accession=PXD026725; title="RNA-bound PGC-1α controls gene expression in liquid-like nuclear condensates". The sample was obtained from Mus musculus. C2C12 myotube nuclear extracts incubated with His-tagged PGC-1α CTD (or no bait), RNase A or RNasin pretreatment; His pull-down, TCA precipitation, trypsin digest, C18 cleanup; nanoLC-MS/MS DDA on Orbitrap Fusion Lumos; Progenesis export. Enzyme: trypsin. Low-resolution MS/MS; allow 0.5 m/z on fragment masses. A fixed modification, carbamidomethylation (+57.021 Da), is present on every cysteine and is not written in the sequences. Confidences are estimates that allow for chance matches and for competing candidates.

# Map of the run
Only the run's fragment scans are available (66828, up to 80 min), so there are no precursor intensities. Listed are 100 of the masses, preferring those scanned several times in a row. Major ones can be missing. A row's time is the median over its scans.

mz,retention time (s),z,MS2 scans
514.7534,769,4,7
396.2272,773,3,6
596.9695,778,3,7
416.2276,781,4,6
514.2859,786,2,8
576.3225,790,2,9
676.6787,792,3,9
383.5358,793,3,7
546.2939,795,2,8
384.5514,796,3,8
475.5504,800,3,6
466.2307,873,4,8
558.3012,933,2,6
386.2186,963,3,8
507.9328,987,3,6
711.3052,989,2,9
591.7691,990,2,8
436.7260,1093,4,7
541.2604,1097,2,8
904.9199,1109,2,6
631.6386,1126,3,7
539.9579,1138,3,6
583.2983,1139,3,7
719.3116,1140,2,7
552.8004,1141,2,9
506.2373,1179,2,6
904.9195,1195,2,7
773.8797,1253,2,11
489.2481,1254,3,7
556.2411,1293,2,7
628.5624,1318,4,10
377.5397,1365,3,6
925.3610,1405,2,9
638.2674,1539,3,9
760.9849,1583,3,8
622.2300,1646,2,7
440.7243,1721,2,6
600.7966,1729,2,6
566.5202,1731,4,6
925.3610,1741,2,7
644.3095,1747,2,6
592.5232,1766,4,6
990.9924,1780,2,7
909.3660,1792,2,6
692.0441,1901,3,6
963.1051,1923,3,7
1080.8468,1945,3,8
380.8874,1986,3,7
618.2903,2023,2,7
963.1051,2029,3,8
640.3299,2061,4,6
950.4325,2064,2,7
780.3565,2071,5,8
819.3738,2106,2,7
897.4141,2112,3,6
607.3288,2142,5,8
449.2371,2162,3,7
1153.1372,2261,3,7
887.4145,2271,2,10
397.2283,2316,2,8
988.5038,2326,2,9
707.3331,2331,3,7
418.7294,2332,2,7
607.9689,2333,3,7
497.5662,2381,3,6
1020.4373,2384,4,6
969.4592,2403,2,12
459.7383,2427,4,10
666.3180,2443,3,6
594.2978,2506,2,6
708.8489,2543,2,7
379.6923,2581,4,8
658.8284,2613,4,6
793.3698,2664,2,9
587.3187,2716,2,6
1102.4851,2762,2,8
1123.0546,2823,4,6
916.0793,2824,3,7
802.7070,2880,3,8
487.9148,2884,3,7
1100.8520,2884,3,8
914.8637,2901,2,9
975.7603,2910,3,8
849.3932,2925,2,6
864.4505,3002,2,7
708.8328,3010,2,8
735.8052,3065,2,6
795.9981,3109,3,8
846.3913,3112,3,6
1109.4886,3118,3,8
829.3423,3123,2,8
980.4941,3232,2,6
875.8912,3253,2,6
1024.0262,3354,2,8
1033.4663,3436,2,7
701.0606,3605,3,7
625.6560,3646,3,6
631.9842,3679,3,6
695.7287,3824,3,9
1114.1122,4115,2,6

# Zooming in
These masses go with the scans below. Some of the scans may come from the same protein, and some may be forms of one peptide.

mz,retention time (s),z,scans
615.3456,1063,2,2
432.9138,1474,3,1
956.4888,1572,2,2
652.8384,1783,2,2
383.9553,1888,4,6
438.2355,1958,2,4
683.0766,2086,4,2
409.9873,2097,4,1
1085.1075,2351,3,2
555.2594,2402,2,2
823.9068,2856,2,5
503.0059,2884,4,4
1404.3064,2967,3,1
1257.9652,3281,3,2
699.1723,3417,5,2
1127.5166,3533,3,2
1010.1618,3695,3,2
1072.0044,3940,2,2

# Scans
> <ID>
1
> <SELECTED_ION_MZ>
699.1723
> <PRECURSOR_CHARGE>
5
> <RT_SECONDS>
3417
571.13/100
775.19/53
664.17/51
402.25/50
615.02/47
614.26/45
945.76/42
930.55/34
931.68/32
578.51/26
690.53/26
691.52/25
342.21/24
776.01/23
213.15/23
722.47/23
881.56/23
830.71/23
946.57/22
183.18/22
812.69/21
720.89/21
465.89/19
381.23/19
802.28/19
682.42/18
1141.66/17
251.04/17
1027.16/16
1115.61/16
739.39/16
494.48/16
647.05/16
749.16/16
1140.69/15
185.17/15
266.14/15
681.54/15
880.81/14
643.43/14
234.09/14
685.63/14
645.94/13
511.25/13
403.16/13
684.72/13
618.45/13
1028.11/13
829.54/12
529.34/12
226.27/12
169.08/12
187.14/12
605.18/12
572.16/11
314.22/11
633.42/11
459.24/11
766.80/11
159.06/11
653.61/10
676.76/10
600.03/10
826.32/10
Proposed sequence: DYDPKASKPLPPAPAPDEYLVSPITGEKIPASK
Confidence in the match: very strong, 99%
Also possible: -
Source protein: Splicing factor 3A subunit 1 (Sf3a1, Q8K4Z5)
Fragment ions:
234.09	y2
251.04	a2
402.25	y4
403.16	y4 isotope
465.89	y9^2+
571.13	y11^2+
614.26	y12^2+
643.43	y6
664.17	y13^2+
739.39	b14^2+
775.19	b15^2+
829.54	y8
930.55	y9
945.76	b18^2+
1027.16	b19^2+
1115.61	b10
1140.69	y11 or y22^2+

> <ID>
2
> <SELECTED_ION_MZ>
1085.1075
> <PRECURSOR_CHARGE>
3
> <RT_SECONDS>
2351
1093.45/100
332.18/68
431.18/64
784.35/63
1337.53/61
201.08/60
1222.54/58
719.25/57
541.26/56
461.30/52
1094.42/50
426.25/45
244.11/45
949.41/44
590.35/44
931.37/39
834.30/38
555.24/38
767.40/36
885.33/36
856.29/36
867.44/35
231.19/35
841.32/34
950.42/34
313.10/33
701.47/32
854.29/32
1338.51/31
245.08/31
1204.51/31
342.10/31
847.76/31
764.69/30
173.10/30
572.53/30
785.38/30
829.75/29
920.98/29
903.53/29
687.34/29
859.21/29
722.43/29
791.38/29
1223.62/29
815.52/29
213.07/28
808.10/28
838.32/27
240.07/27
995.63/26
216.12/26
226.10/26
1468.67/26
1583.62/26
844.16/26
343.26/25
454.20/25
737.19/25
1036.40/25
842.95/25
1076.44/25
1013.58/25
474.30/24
Proposed sequence: AEETPSQLDQDTQVQDMDEGSDDEEEGQK
Confidence in the match: very strong, 99%
Also possible: -
Source protein: Splicing factor 3A subunit 1 (Sf3a1, Q8K4Z5)
Fragment ions:
173.10	a2
201.08	b2
216.12	b4^2+
231.19	y4^2+
332.18	y3
431.18	b4
461.30	y4
590.35	y5
719.25	y6
722.43	b13^2+
834.30	y7
838.32	b8-H2O
856.29	y15^2+
949.41	y8
950.42	y8 isotope
1036.40	y9
1076.44	y10-NH3
1093.45	y10
1094.42	y10 isotope
1222.54	y11
1223.62	y11 isotope
1337.53	y12
1338.51	y12 isotope
1468.67	y13
1583.62	y14

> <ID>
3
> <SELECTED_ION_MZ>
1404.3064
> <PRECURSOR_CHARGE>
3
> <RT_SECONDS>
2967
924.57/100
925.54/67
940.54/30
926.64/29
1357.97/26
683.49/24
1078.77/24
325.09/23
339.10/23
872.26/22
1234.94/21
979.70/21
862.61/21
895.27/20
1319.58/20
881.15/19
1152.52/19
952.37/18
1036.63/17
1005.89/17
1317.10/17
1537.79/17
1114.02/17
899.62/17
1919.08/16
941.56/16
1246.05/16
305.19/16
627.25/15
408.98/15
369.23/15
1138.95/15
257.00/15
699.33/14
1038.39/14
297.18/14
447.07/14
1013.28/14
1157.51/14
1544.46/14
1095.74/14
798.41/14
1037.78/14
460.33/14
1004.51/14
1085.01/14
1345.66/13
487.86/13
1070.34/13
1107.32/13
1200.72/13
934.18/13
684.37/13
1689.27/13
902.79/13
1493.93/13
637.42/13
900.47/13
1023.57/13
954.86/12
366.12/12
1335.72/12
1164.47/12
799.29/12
Proposed sequence: none found

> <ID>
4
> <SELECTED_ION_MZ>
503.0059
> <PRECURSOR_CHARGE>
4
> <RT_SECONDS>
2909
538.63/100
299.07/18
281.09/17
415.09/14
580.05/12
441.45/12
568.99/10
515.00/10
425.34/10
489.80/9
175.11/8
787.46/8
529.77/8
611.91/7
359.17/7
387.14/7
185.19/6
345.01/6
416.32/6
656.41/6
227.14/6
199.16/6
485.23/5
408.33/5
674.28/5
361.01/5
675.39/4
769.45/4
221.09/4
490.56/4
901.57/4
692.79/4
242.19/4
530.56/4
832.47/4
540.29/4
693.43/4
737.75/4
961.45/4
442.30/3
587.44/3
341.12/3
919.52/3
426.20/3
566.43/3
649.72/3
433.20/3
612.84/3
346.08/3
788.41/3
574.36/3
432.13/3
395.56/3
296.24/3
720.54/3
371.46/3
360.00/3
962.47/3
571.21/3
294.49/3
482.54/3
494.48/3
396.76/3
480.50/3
Proposed sequence: LKTEDSLM[Oxidation]PEEEFLRR
Confidence in the match: very strong, 99%
Also possible: -
Source protein: Splicing factor 3A subunit 1 (Sf3a1, Q8K4Z5)
Fragment ions:
175.11	y1
242.19	b2
425.34	y6^2+
489.80	y7^2+
538.63	y8^2+
587.44	b5
611.91	y9^2+
674.28	b6
720.54	y5
787.46	b7
788.41	b7 isotope

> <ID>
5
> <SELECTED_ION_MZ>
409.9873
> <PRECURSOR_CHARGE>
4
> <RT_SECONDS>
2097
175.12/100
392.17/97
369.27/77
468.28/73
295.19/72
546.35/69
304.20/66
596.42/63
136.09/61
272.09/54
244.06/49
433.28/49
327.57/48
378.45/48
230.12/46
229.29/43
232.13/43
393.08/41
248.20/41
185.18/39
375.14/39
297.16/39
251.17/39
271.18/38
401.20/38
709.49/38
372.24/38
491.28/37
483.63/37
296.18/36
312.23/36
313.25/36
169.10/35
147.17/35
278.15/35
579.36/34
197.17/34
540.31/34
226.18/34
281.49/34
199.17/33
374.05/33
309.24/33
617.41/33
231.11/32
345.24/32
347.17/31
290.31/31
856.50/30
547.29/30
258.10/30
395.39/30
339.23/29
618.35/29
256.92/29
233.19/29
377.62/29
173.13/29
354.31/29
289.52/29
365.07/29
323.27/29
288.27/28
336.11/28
Proposed sequence: IKKDPAQFLQVHGR
Confidence in the match: very strong, 98%
Also possible: -
Source protein: CLK4-associating serine/arginine rich protein (Clasrp, Q8CFC7)
Fragment ions:
175.12	y1
232.13	y2
369.27	y3
468.28	y4
596.42	y5
709.49	y6
856.50	y7

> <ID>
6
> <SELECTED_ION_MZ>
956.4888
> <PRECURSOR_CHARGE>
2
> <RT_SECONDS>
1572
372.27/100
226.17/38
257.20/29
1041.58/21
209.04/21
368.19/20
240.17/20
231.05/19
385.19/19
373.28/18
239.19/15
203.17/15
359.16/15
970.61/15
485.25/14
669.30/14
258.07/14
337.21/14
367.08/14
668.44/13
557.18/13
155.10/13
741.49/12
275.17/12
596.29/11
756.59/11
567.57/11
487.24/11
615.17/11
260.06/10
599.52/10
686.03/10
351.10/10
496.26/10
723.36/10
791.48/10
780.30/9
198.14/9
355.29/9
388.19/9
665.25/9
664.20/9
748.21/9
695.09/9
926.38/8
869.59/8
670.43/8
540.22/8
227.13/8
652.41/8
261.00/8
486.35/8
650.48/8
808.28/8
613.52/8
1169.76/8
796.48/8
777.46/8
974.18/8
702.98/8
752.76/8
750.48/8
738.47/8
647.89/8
Proposed sequence: VMQQQQQATQQQLPQK
Confidence in the match: very strong, 99%
Also possible: -
Source protein: Splicing factor 3A subunit 1 (Sf3a1, Q8K4Z5)
Fragment ions:
203.17	a2
231.05	b2
257.20	y2-H2O
275.17	y2
355.29	y3-NH3
359.16	b3
372.27	y3
373.28	y3 isotope
485.25	y4
487.24	b4
596.29	y5-NH3
613.52	y5
615.17	b5
723.36	y6-H2O
741.49	y6
777.46	y13^2+
869.59	y7
970.61	y8
1041.58	y9
1169.76	y10

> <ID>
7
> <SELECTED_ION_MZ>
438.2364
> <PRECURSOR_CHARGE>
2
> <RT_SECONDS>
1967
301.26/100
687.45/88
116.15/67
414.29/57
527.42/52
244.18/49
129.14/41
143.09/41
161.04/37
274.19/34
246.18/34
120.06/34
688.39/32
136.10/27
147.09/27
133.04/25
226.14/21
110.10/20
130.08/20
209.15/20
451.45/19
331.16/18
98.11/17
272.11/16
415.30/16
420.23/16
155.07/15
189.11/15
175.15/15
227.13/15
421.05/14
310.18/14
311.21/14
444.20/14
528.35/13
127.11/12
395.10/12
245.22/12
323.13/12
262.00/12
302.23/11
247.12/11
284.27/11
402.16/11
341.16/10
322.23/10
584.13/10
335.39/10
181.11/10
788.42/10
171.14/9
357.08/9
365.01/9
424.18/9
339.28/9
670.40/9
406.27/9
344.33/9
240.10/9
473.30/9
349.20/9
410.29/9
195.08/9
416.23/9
Proposed sequence: STCILGPK
Confidence in the match: very strong, 99%
Also possible: -
Source protein: Coiled-coil domain-containing protein 9B (Ccdc9b, A3KGF9)
Fragment ions:
129.14	y1-H2O
147.09	y1
161.04	a2
171.14	b2-H2O
189.11	b2
226.14	y2-H2O
244.18	y2
301.26	y3
331.16	b3-H2O
344.33	y6^2+
349.20	b3
414.29	y4
415.30	y4 isotope
444.20	b4-H2O
527.42	y5
528.35	y5 isotope
670.40	y6-NH3
687.45	y6
688.39	y6 isotope
788.42	y7

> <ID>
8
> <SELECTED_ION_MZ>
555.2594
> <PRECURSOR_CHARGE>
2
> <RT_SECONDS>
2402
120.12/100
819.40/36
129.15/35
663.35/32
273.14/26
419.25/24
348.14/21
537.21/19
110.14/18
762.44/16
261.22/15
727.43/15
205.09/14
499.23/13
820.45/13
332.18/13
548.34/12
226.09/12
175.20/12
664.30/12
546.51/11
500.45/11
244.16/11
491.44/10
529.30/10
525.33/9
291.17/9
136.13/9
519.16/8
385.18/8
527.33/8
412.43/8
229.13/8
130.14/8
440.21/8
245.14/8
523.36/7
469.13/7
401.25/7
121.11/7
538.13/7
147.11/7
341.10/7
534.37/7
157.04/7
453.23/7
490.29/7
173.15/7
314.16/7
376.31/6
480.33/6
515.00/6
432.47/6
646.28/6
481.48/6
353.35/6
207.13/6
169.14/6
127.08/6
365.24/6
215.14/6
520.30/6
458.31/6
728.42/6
Proposed sequence: LDFADESANK
Confidence in the match: very strong, 99%
Also possible: -
Source protein: Zinc finger homeobox protein 3 (Zfhx3, Q61329)
Fragment ions:
120.12	immonium F
129.15	y1-H2O
147.11	y1
229.13	b2
244.16	y2-NH3
261.22	y2
314.16	y3-H2O
332.18	y3 or y6^2+
376.31	b3
401.25	y4-H2O
419.25	y4
534.37	a5
546.51	precursor-H2O^2+
548.34	y5
646.28	y6-NH3
663.35	y6
664.30	y6 isotope

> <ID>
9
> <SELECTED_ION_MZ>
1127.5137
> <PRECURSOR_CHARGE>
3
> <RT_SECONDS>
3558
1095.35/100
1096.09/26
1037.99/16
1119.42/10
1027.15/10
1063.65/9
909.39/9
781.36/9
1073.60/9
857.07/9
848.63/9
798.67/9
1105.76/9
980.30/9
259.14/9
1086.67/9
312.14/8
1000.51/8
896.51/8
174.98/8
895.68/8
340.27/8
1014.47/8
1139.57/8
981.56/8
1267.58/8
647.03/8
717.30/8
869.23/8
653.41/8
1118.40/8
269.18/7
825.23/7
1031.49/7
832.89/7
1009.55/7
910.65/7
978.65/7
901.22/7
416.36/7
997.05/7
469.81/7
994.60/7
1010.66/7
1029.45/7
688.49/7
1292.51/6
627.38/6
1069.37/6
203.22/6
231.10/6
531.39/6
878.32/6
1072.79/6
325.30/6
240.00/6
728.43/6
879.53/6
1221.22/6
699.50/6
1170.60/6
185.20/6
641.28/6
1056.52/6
Proposed sequence: no confident match

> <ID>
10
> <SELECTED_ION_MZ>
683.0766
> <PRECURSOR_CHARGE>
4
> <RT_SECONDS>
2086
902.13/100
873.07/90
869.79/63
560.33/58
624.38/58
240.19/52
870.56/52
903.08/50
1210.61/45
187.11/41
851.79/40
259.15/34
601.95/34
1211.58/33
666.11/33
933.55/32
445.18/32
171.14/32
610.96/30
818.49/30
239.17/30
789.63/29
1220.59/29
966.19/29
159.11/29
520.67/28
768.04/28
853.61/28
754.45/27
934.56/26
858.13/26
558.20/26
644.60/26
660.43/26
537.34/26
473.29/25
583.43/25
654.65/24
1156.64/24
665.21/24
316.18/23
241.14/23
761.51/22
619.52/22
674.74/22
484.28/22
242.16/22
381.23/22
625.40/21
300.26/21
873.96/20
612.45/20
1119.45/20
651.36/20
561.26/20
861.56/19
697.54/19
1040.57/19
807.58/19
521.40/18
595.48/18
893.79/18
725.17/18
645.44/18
Proposed sequence: IGEEEIQKPEEKVTWDGHSGSM[Oxidation]AR
Confidence in the match: very strong, 99%
Also possible: -
Source protein: Splicing factor 3A subunit 1 (Sf3a1, Q8K4Z5)
Fragment ions:
159.11	immonium W
171.14	b2
300.26	b3
381.23	y7^2+
537.34	y5
558.20	b5
560.33	y10^2+
601.95	y16^3+
610.96	y11^2+
624.38	y6
625.40	y6 isotope
644.60	y17^3+
660.43	y12^2+
761.51	y7
768.04	y20^3+
818.49	y8
853.61	y15^2+
873.07	y23^3+
902.13	y16^2+
933.55	y9
966.19	y17^2+
1119.45	y10
1220.59	y11

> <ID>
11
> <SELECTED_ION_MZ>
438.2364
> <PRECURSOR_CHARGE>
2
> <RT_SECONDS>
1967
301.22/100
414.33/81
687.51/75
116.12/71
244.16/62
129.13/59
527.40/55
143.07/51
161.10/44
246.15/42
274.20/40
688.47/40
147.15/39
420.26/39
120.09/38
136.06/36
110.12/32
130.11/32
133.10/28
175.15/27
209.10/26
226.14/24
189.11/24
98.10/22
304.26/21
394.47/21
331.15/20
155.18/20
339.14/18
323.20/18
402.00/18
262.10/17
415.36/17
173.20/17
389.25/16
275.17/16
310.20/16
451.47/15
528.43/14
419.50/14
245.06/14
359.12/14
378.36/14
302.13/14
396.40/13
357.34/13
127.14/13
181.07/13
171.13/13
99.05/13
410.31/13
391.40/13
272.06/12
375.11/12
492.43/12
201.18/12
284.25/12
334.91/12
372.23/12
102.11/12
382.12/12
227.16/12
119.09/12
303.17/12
Same precursor as scan 7 and at about the same time. Shared peaks include that scan's b2, y1, y2, y3, y4, y5 and y6.
Proposed sequence: STCILGPK
Confidence in the match: very strong, 99%
Also possible: -
Source protein: Coiled-coil domain-containing protein 9B (Ccdc9b, A3KGF9)
Fragment ions:
129.13	y1-H2O
147.15	y1
161.10	a2
171.13	b2-H2O
189.11	b2
226.14	y2-H2O
244.16	y2
301.22	y3
331.15	b3-H2O
414.33	y4
415.36	y4 isotope
527.40	y5
528.43	y5 isotope
687.51	y6
688.47	y6 isotope

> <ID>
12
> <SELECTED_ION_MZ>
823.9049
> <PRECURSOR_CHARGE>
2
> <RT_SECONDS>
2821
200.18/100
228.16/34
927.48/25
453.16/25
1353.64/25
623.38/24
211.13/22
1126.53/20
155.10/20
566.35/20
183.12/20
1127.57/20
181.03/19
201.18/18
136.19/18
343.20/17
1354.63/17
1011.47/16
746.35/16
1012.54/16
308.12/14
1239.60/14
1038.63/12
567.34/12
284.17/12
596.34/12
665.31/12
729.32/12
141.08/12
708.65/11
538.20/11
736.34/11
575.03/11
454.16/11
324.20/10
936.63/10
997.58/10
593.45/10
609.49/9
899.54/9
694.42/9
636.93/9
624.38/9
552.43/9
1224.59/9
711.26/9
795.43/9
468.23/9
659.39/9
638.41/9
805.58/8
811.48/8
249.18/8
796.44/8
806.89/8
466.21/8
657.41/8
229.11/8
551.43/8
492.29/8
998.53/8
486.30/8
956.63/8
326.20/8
Proposed sequence: [Acetyl]-PSVPEGGGYEITDKR
Confidence in the match: very weak, 30%
Also possible: -
Source protein: Isoform 3 of Aprataxin and PNK-like factor (Aplf, Q9D842-3), if the peptide is right
Fragment ions:
136.19	immonium Y
308.12	b3-H2O
326.20	b3
552.43	b5
609.49	b6
1038.63	y9
1224.59	y11

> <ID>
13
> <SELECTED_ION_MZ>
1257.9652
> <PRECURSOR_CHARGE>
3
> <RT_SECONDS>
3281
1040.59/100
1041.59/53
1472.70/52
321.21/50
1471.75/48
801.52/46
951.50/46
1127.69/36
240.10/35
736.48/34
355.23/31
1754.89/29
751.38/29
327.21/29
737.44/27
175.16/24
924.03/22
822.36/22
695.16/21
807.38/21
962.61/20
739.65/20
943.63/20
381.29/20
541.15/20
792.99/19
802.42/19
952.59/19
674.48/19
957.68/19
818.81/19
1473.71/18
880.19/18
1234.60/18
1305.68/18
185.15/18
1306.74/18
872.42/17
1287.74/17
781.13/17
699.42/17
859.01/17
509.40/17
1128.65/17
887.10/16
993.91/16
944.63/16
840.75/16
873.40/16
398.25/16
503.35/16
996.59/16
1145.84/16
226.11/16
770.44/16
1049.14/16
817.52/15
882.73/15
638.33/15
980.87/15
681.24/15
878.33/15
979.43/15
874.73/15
Proposed sequence: ALEKPVLAEPQEPAASVDTAGPEPSCSPAAGAAVLSQR
Confidence in the match: strong, 90%
Also possible: -
Source protein: Zinc finger CCHC domain-containing protein 8 (Zcchc8, Q9CYA6)
Fragment ions:
175.16	y1
185.15	b2
503.35	y4
638.33	b6
736.48	y15^2+
751.38	b7
801.52	y8
802.42	y8 isotope
872.42	y9
943.63	y10
951.50	b9
952.59	b9 isotope
1040.59	y11
1041.59	y11 isotope
1127.69	y12
1128.65	y12 isotope
1287.74	y13 or b12-H2O
1305.68	b12
1306.74	b12 isotope
1471.75	y15
1472.70	y15 isotope
1754.89	y18

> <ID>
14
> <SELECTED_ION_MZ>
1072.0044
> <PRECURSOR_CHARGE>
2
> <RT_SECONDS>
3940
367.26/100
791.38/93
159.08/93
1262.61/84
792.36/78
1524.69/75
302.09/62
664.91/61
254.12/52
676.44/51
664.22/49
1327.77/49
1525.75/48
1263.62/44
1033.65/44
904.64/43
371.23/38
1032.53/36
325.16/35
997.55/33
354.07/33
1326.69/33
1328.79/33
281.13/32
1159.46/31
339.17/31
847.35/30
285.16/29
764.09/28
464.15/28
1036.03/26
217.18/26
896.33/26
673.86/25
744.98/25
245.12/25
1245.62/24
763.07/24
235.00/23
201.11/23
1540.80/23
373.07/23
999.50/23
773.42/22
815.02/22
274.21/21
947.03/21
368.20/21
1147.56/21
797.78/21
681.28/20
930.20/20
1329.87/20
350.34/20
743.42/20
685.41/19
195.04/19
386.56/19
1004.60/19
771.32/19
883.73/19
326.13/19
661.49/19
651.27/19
Proposed sequence: RPLPPDDIQDDFDWDSIV
Confidence in the match: very strong, 99%
Also possible: -
Source protein: Forkhead box protein J3 (Foxj3, Q8BUR3)
Fragment ions:
159.08	immonium W
254.12	b2
339.17	a3
350.34	b3-NH3
367.26	b3
368.20	b3 isotope
464.15	b4
676.44	b6
763.07	b13^2+
773.42	b7-H2O
791.38	b7
904.64	b8
1004.60	a9 or b17-H2O^2+
1032.53	b9
1147.56	b10
1245.62	b11-NH3
1262.61	b11
1263.62	b11 isotope
1524.69	b13
1525.75	b13 isotope

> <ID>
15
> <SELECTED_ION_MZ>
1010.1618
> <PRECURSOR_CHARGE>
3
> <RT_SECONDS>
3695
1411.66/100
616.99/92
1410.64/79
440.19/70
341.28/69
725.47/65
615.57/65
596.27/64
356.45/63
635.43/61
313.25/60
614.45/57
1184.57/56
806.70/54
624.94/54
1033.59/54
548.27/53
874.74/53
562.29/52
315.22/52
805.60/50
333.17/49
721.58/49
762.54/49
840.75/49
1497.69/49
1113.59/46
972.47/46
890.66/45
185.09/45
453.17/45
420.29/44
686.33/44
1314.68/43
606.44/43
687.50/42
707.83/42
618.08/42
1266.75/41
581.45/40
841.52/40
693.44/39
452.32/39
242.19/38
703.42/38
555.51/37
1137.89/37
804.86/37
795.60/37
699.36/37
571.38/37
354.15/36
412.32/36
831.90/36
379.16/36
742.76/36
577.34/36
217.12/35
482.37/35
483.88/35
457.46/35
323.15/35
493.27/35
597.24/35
Proposed sequence: SPGVVSSPPPQQSLGLSPEASWDYTQWK
Confidence in the match: very strong, 99%
Also possible: -
Source protein: Coiled-coil domain-containing protein 9B (Ccdc9b, A3KGF9)
Fragment ions:
185.09	b2
242.19	b3
315.22	y2-H2O
333.17	y2
341.28	b4
440.19	b5
562.29	y4
614.45	b7
725.47	y5
1033.59	b11
1113.59	y8
1184.57	y9
1410.64	y11
1497.69	y12

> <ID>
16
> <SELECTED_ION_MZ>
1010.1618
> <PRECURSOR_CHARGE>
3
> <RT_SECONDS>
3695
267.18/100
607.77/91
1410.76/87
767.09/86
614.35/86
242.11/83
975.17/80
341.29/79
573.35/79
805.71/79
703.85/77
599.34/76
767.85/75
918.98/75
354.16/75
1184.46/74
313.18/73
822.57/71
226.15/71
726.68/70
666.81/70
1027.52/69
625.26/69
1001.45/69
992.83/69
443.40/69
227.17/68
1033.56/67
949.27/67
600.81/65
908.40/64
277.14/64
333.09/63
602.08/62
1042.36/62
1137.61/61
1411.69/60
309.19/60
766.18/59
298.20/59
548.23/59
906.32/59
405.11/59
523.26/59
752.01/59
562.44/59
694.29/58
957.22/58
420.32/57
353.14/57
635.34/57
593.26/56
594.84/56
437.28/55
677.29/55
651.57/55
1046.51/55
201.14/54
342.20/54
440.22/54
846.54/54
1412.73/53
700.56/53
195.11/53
The same precursor as scan 15 and at about the same time. The peaks in common include scan 15's b4, b5, b7, b11, y2, y4, y9 and y11.
Proposed sequence: SPGVVSSPPPQQSLGLSPEASWDYTQWK
Confidence in the match: strong, 90%
Also possible: -
Source protein: Coiled-coil domain-containing protein 9B (Ccdc9b, A3KGF9)
Fragment ions:
242.11	b3
333.09	y2
341.29	b4
440.22	b5
562.44	y4
614.35	b7
1033.56	b11
1184.46	y9
1410.76	y11
1411.69	y11 isotope

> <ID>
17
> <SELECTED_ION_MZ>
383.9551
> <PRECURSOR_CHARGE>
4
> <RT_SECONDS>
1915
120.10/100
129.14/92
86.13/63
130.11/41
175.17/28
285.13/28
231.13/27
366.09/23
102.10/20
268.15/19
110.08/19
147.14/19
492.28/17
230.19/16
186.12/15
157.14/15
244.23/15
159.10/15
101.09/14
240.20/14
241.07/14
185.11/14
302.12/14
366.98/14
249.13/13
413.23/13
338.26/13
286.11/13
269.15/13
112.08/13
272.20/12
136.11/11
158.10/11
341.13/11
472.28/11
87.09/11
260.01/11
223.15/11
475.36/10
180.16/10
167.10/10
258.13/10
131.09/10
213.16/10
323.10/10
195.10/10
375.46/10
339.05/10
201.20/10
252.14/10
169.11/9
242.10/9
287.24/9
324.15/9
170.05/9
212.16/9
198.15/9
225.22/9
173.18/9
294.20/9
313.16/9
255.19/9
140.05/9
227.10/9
Proposed sequence: unknown

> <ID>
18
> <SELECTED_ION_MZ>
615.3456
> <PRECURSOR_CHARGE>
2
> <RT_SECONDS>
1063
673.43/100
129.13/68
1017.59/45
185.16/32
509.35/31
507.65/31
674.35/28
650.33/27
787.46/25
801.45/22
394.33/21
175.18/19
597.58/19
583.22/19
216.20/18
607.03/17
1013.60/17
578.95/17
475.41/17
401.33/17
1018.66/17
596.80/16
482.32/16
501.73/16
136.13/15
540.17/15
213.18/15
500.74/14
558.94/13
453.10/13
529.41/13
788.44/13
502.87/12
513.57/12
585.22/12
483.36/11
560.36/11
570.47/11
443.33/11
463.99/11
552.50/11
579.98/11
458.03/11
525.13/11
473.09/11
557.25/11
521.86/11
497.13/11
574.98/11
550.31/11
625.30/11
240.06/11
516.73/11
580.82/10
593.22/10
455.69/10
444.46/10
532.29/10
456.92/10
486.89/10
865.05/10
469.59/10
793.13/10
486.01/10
Proposed sequence: IVSEKPTTQAR
Confidence in the match: very strong, 99%
Also possible: -
Source protein: Coiled-coil domain-containing protein 9B (Ccdc9b, A3KGF9)
Fragment ions:
175.18	y1
185.16	a2
213.18	b2
401.33	a4 or y7^2+
475.41	y4
509.35	y9^2+
529.41	a5
558.94	y10^2+
673.43	y6
674.35	y6 isotope
801.45	y7
1017.59	y9
1018.66	y9 isotope

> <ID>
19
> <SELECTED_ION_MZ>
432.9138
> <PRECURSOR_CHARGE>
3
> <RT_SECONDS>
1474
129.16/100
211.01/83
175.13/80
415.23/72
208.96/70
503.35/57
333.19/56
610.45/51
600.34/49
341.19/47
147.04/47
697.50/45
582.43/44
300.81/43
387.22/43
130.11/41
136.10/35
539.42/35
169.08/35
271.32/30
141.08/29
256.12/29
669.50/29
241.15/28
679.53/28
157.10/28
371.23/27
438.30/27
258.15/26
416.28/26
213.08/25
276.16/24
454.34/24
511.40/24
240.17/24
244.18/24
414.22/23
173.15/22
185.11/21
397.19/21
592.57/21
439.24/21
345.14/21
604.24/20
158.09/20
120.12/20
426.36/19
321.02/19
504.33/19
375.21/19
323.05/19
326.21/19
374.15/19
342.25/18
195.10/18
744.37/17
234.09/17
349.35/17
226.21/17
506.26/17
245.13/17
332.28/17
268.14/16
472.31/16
Proposed sequence: LTRPAASPAVGEK
Confidence in the match: very strong, 99%
Also possible: -
Source protein: CLK4-associating serine/arginine rich protein (Clasrp, Q8CFC7)
Fragment ions:
129.16	y1-H2O
147.04	y1
276.16	y2
300.81	y6^2+
333.19	y3
349.35	b7^2+
415.23	y9^2+
503.35	y5
504.33	y5 isotope
511.40	b11^2+ or a5
539.42	b5
592.57	y12^2+
600.34	y6
610.45	b6
697.50	b7

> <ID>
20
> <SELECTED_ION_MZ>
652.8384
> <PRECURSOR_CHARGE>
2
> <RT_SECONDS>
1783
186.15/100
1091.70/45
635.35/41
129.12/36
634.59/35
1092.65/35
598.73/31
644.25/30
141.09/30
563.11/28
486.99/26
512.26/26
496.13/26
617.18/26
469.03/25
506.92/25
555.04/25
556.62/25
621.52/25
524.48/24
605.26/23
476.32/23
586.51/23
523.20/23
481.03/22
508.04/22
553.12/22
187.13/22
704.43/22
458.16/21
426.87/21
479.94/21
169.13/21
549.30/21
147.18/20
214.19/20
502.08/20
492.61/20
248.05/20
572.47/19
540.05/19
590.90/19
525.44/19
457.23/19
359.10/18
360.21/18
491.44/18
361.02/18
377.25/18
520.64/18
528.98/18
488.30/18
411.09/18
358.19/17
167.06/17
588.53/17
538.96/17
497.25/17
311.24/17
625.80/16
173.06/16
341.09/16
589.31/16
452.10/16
Proposed sequence: NVTGTQVEEVTK
Confidence in the match: very strong, 98%
Also possible: -
Source protein: BAG family molecular chaperone regulator 1 (Bag1, Q60739)
Fragment ions:
129.12	y1-H2O
147.18	y1
186.15	a2
214.19	b2
248.05	y2
476.32	y4
605.26	y5
644.25	precursor-H2O^2+
704.43	y6
1091.70	y10
1092.65	y10 isotope

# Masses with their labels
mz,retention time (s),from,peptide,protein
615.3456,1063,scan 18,IVSEKPTTQAR,Ccdc9b
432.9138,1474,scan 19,LTRPAASPAVGEK,Clasrp
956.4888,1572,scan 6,VMQQQQQATQQQLPQK,Sf3a1
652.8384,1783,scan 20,NVTGTQVEEVTK,Bag1
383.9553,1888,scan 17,not assigned,-
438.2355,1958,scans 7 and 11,STCILGPK,Ccdc9b
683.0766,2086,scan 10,IGEEEIQKPEEKVTWDGHSGSM[Oxidation]AR,Sf3a1
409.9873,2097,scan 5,IKKDPAQFLQVHGR,Clasrp
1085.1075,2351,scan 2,AEETPSQLDQDTQVQDMDEGSDDEEEGQK,Sf3a1
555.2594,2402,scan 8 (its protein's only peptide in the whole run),LDFADESANK,Zfhx3 (rests on one peptide)
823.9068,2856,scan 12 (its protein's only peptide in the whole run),[Acetyl]-PSVPEGGGYEITDKR (only a guess),"Aplf, if the peptide is right (rests on one peptide)"
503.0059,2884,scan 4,LKTEDSLM[Oxidation]PEEEFLRR,Sf3a1
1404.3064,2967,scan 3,not assigned,-
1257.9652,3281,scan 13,ALEKPVLAEPQEPAASVDTAGPEPSCSPAAGAAVLSQR,Zcchc8
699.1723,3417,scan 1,DYDPKASKPLPPAPAPDEYLVSPITGEKIPASK,Sf3a1
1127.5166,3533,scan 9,not assigned,-
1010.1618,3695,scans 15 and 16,SPGVVSSPPPQQSLGLSPEASWDYTQWK,Ccdc9b
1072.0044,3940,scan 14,RPLPPDDIQDDFDWDSIV,Foxj3

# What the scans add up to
- Scans 1, 2, 4, 6 and 10: 5 peptides of Splicing factor 3A subunit 1 (Sf3a1, Q8K4Z5). These scans cover residues 116-131, 337-365, 390-422, 486-509 and 683-698 of its 791 residues.
- Scans 5 and 19: 2 peptides of CLK4-associating serine/arginine rich protein (Clasrp, Q8CFC7). These scans cover residues 33-46 and 535-547 of its 668 residues.
- Scans 7, 11, 15, 16 and 18: 3 peptides of Coiled-coil domain-containing protein 9B (Ccdc9b, A3KGF9). These scans cover residues 179-189, 225-252 and 447-454 of its 545 residues.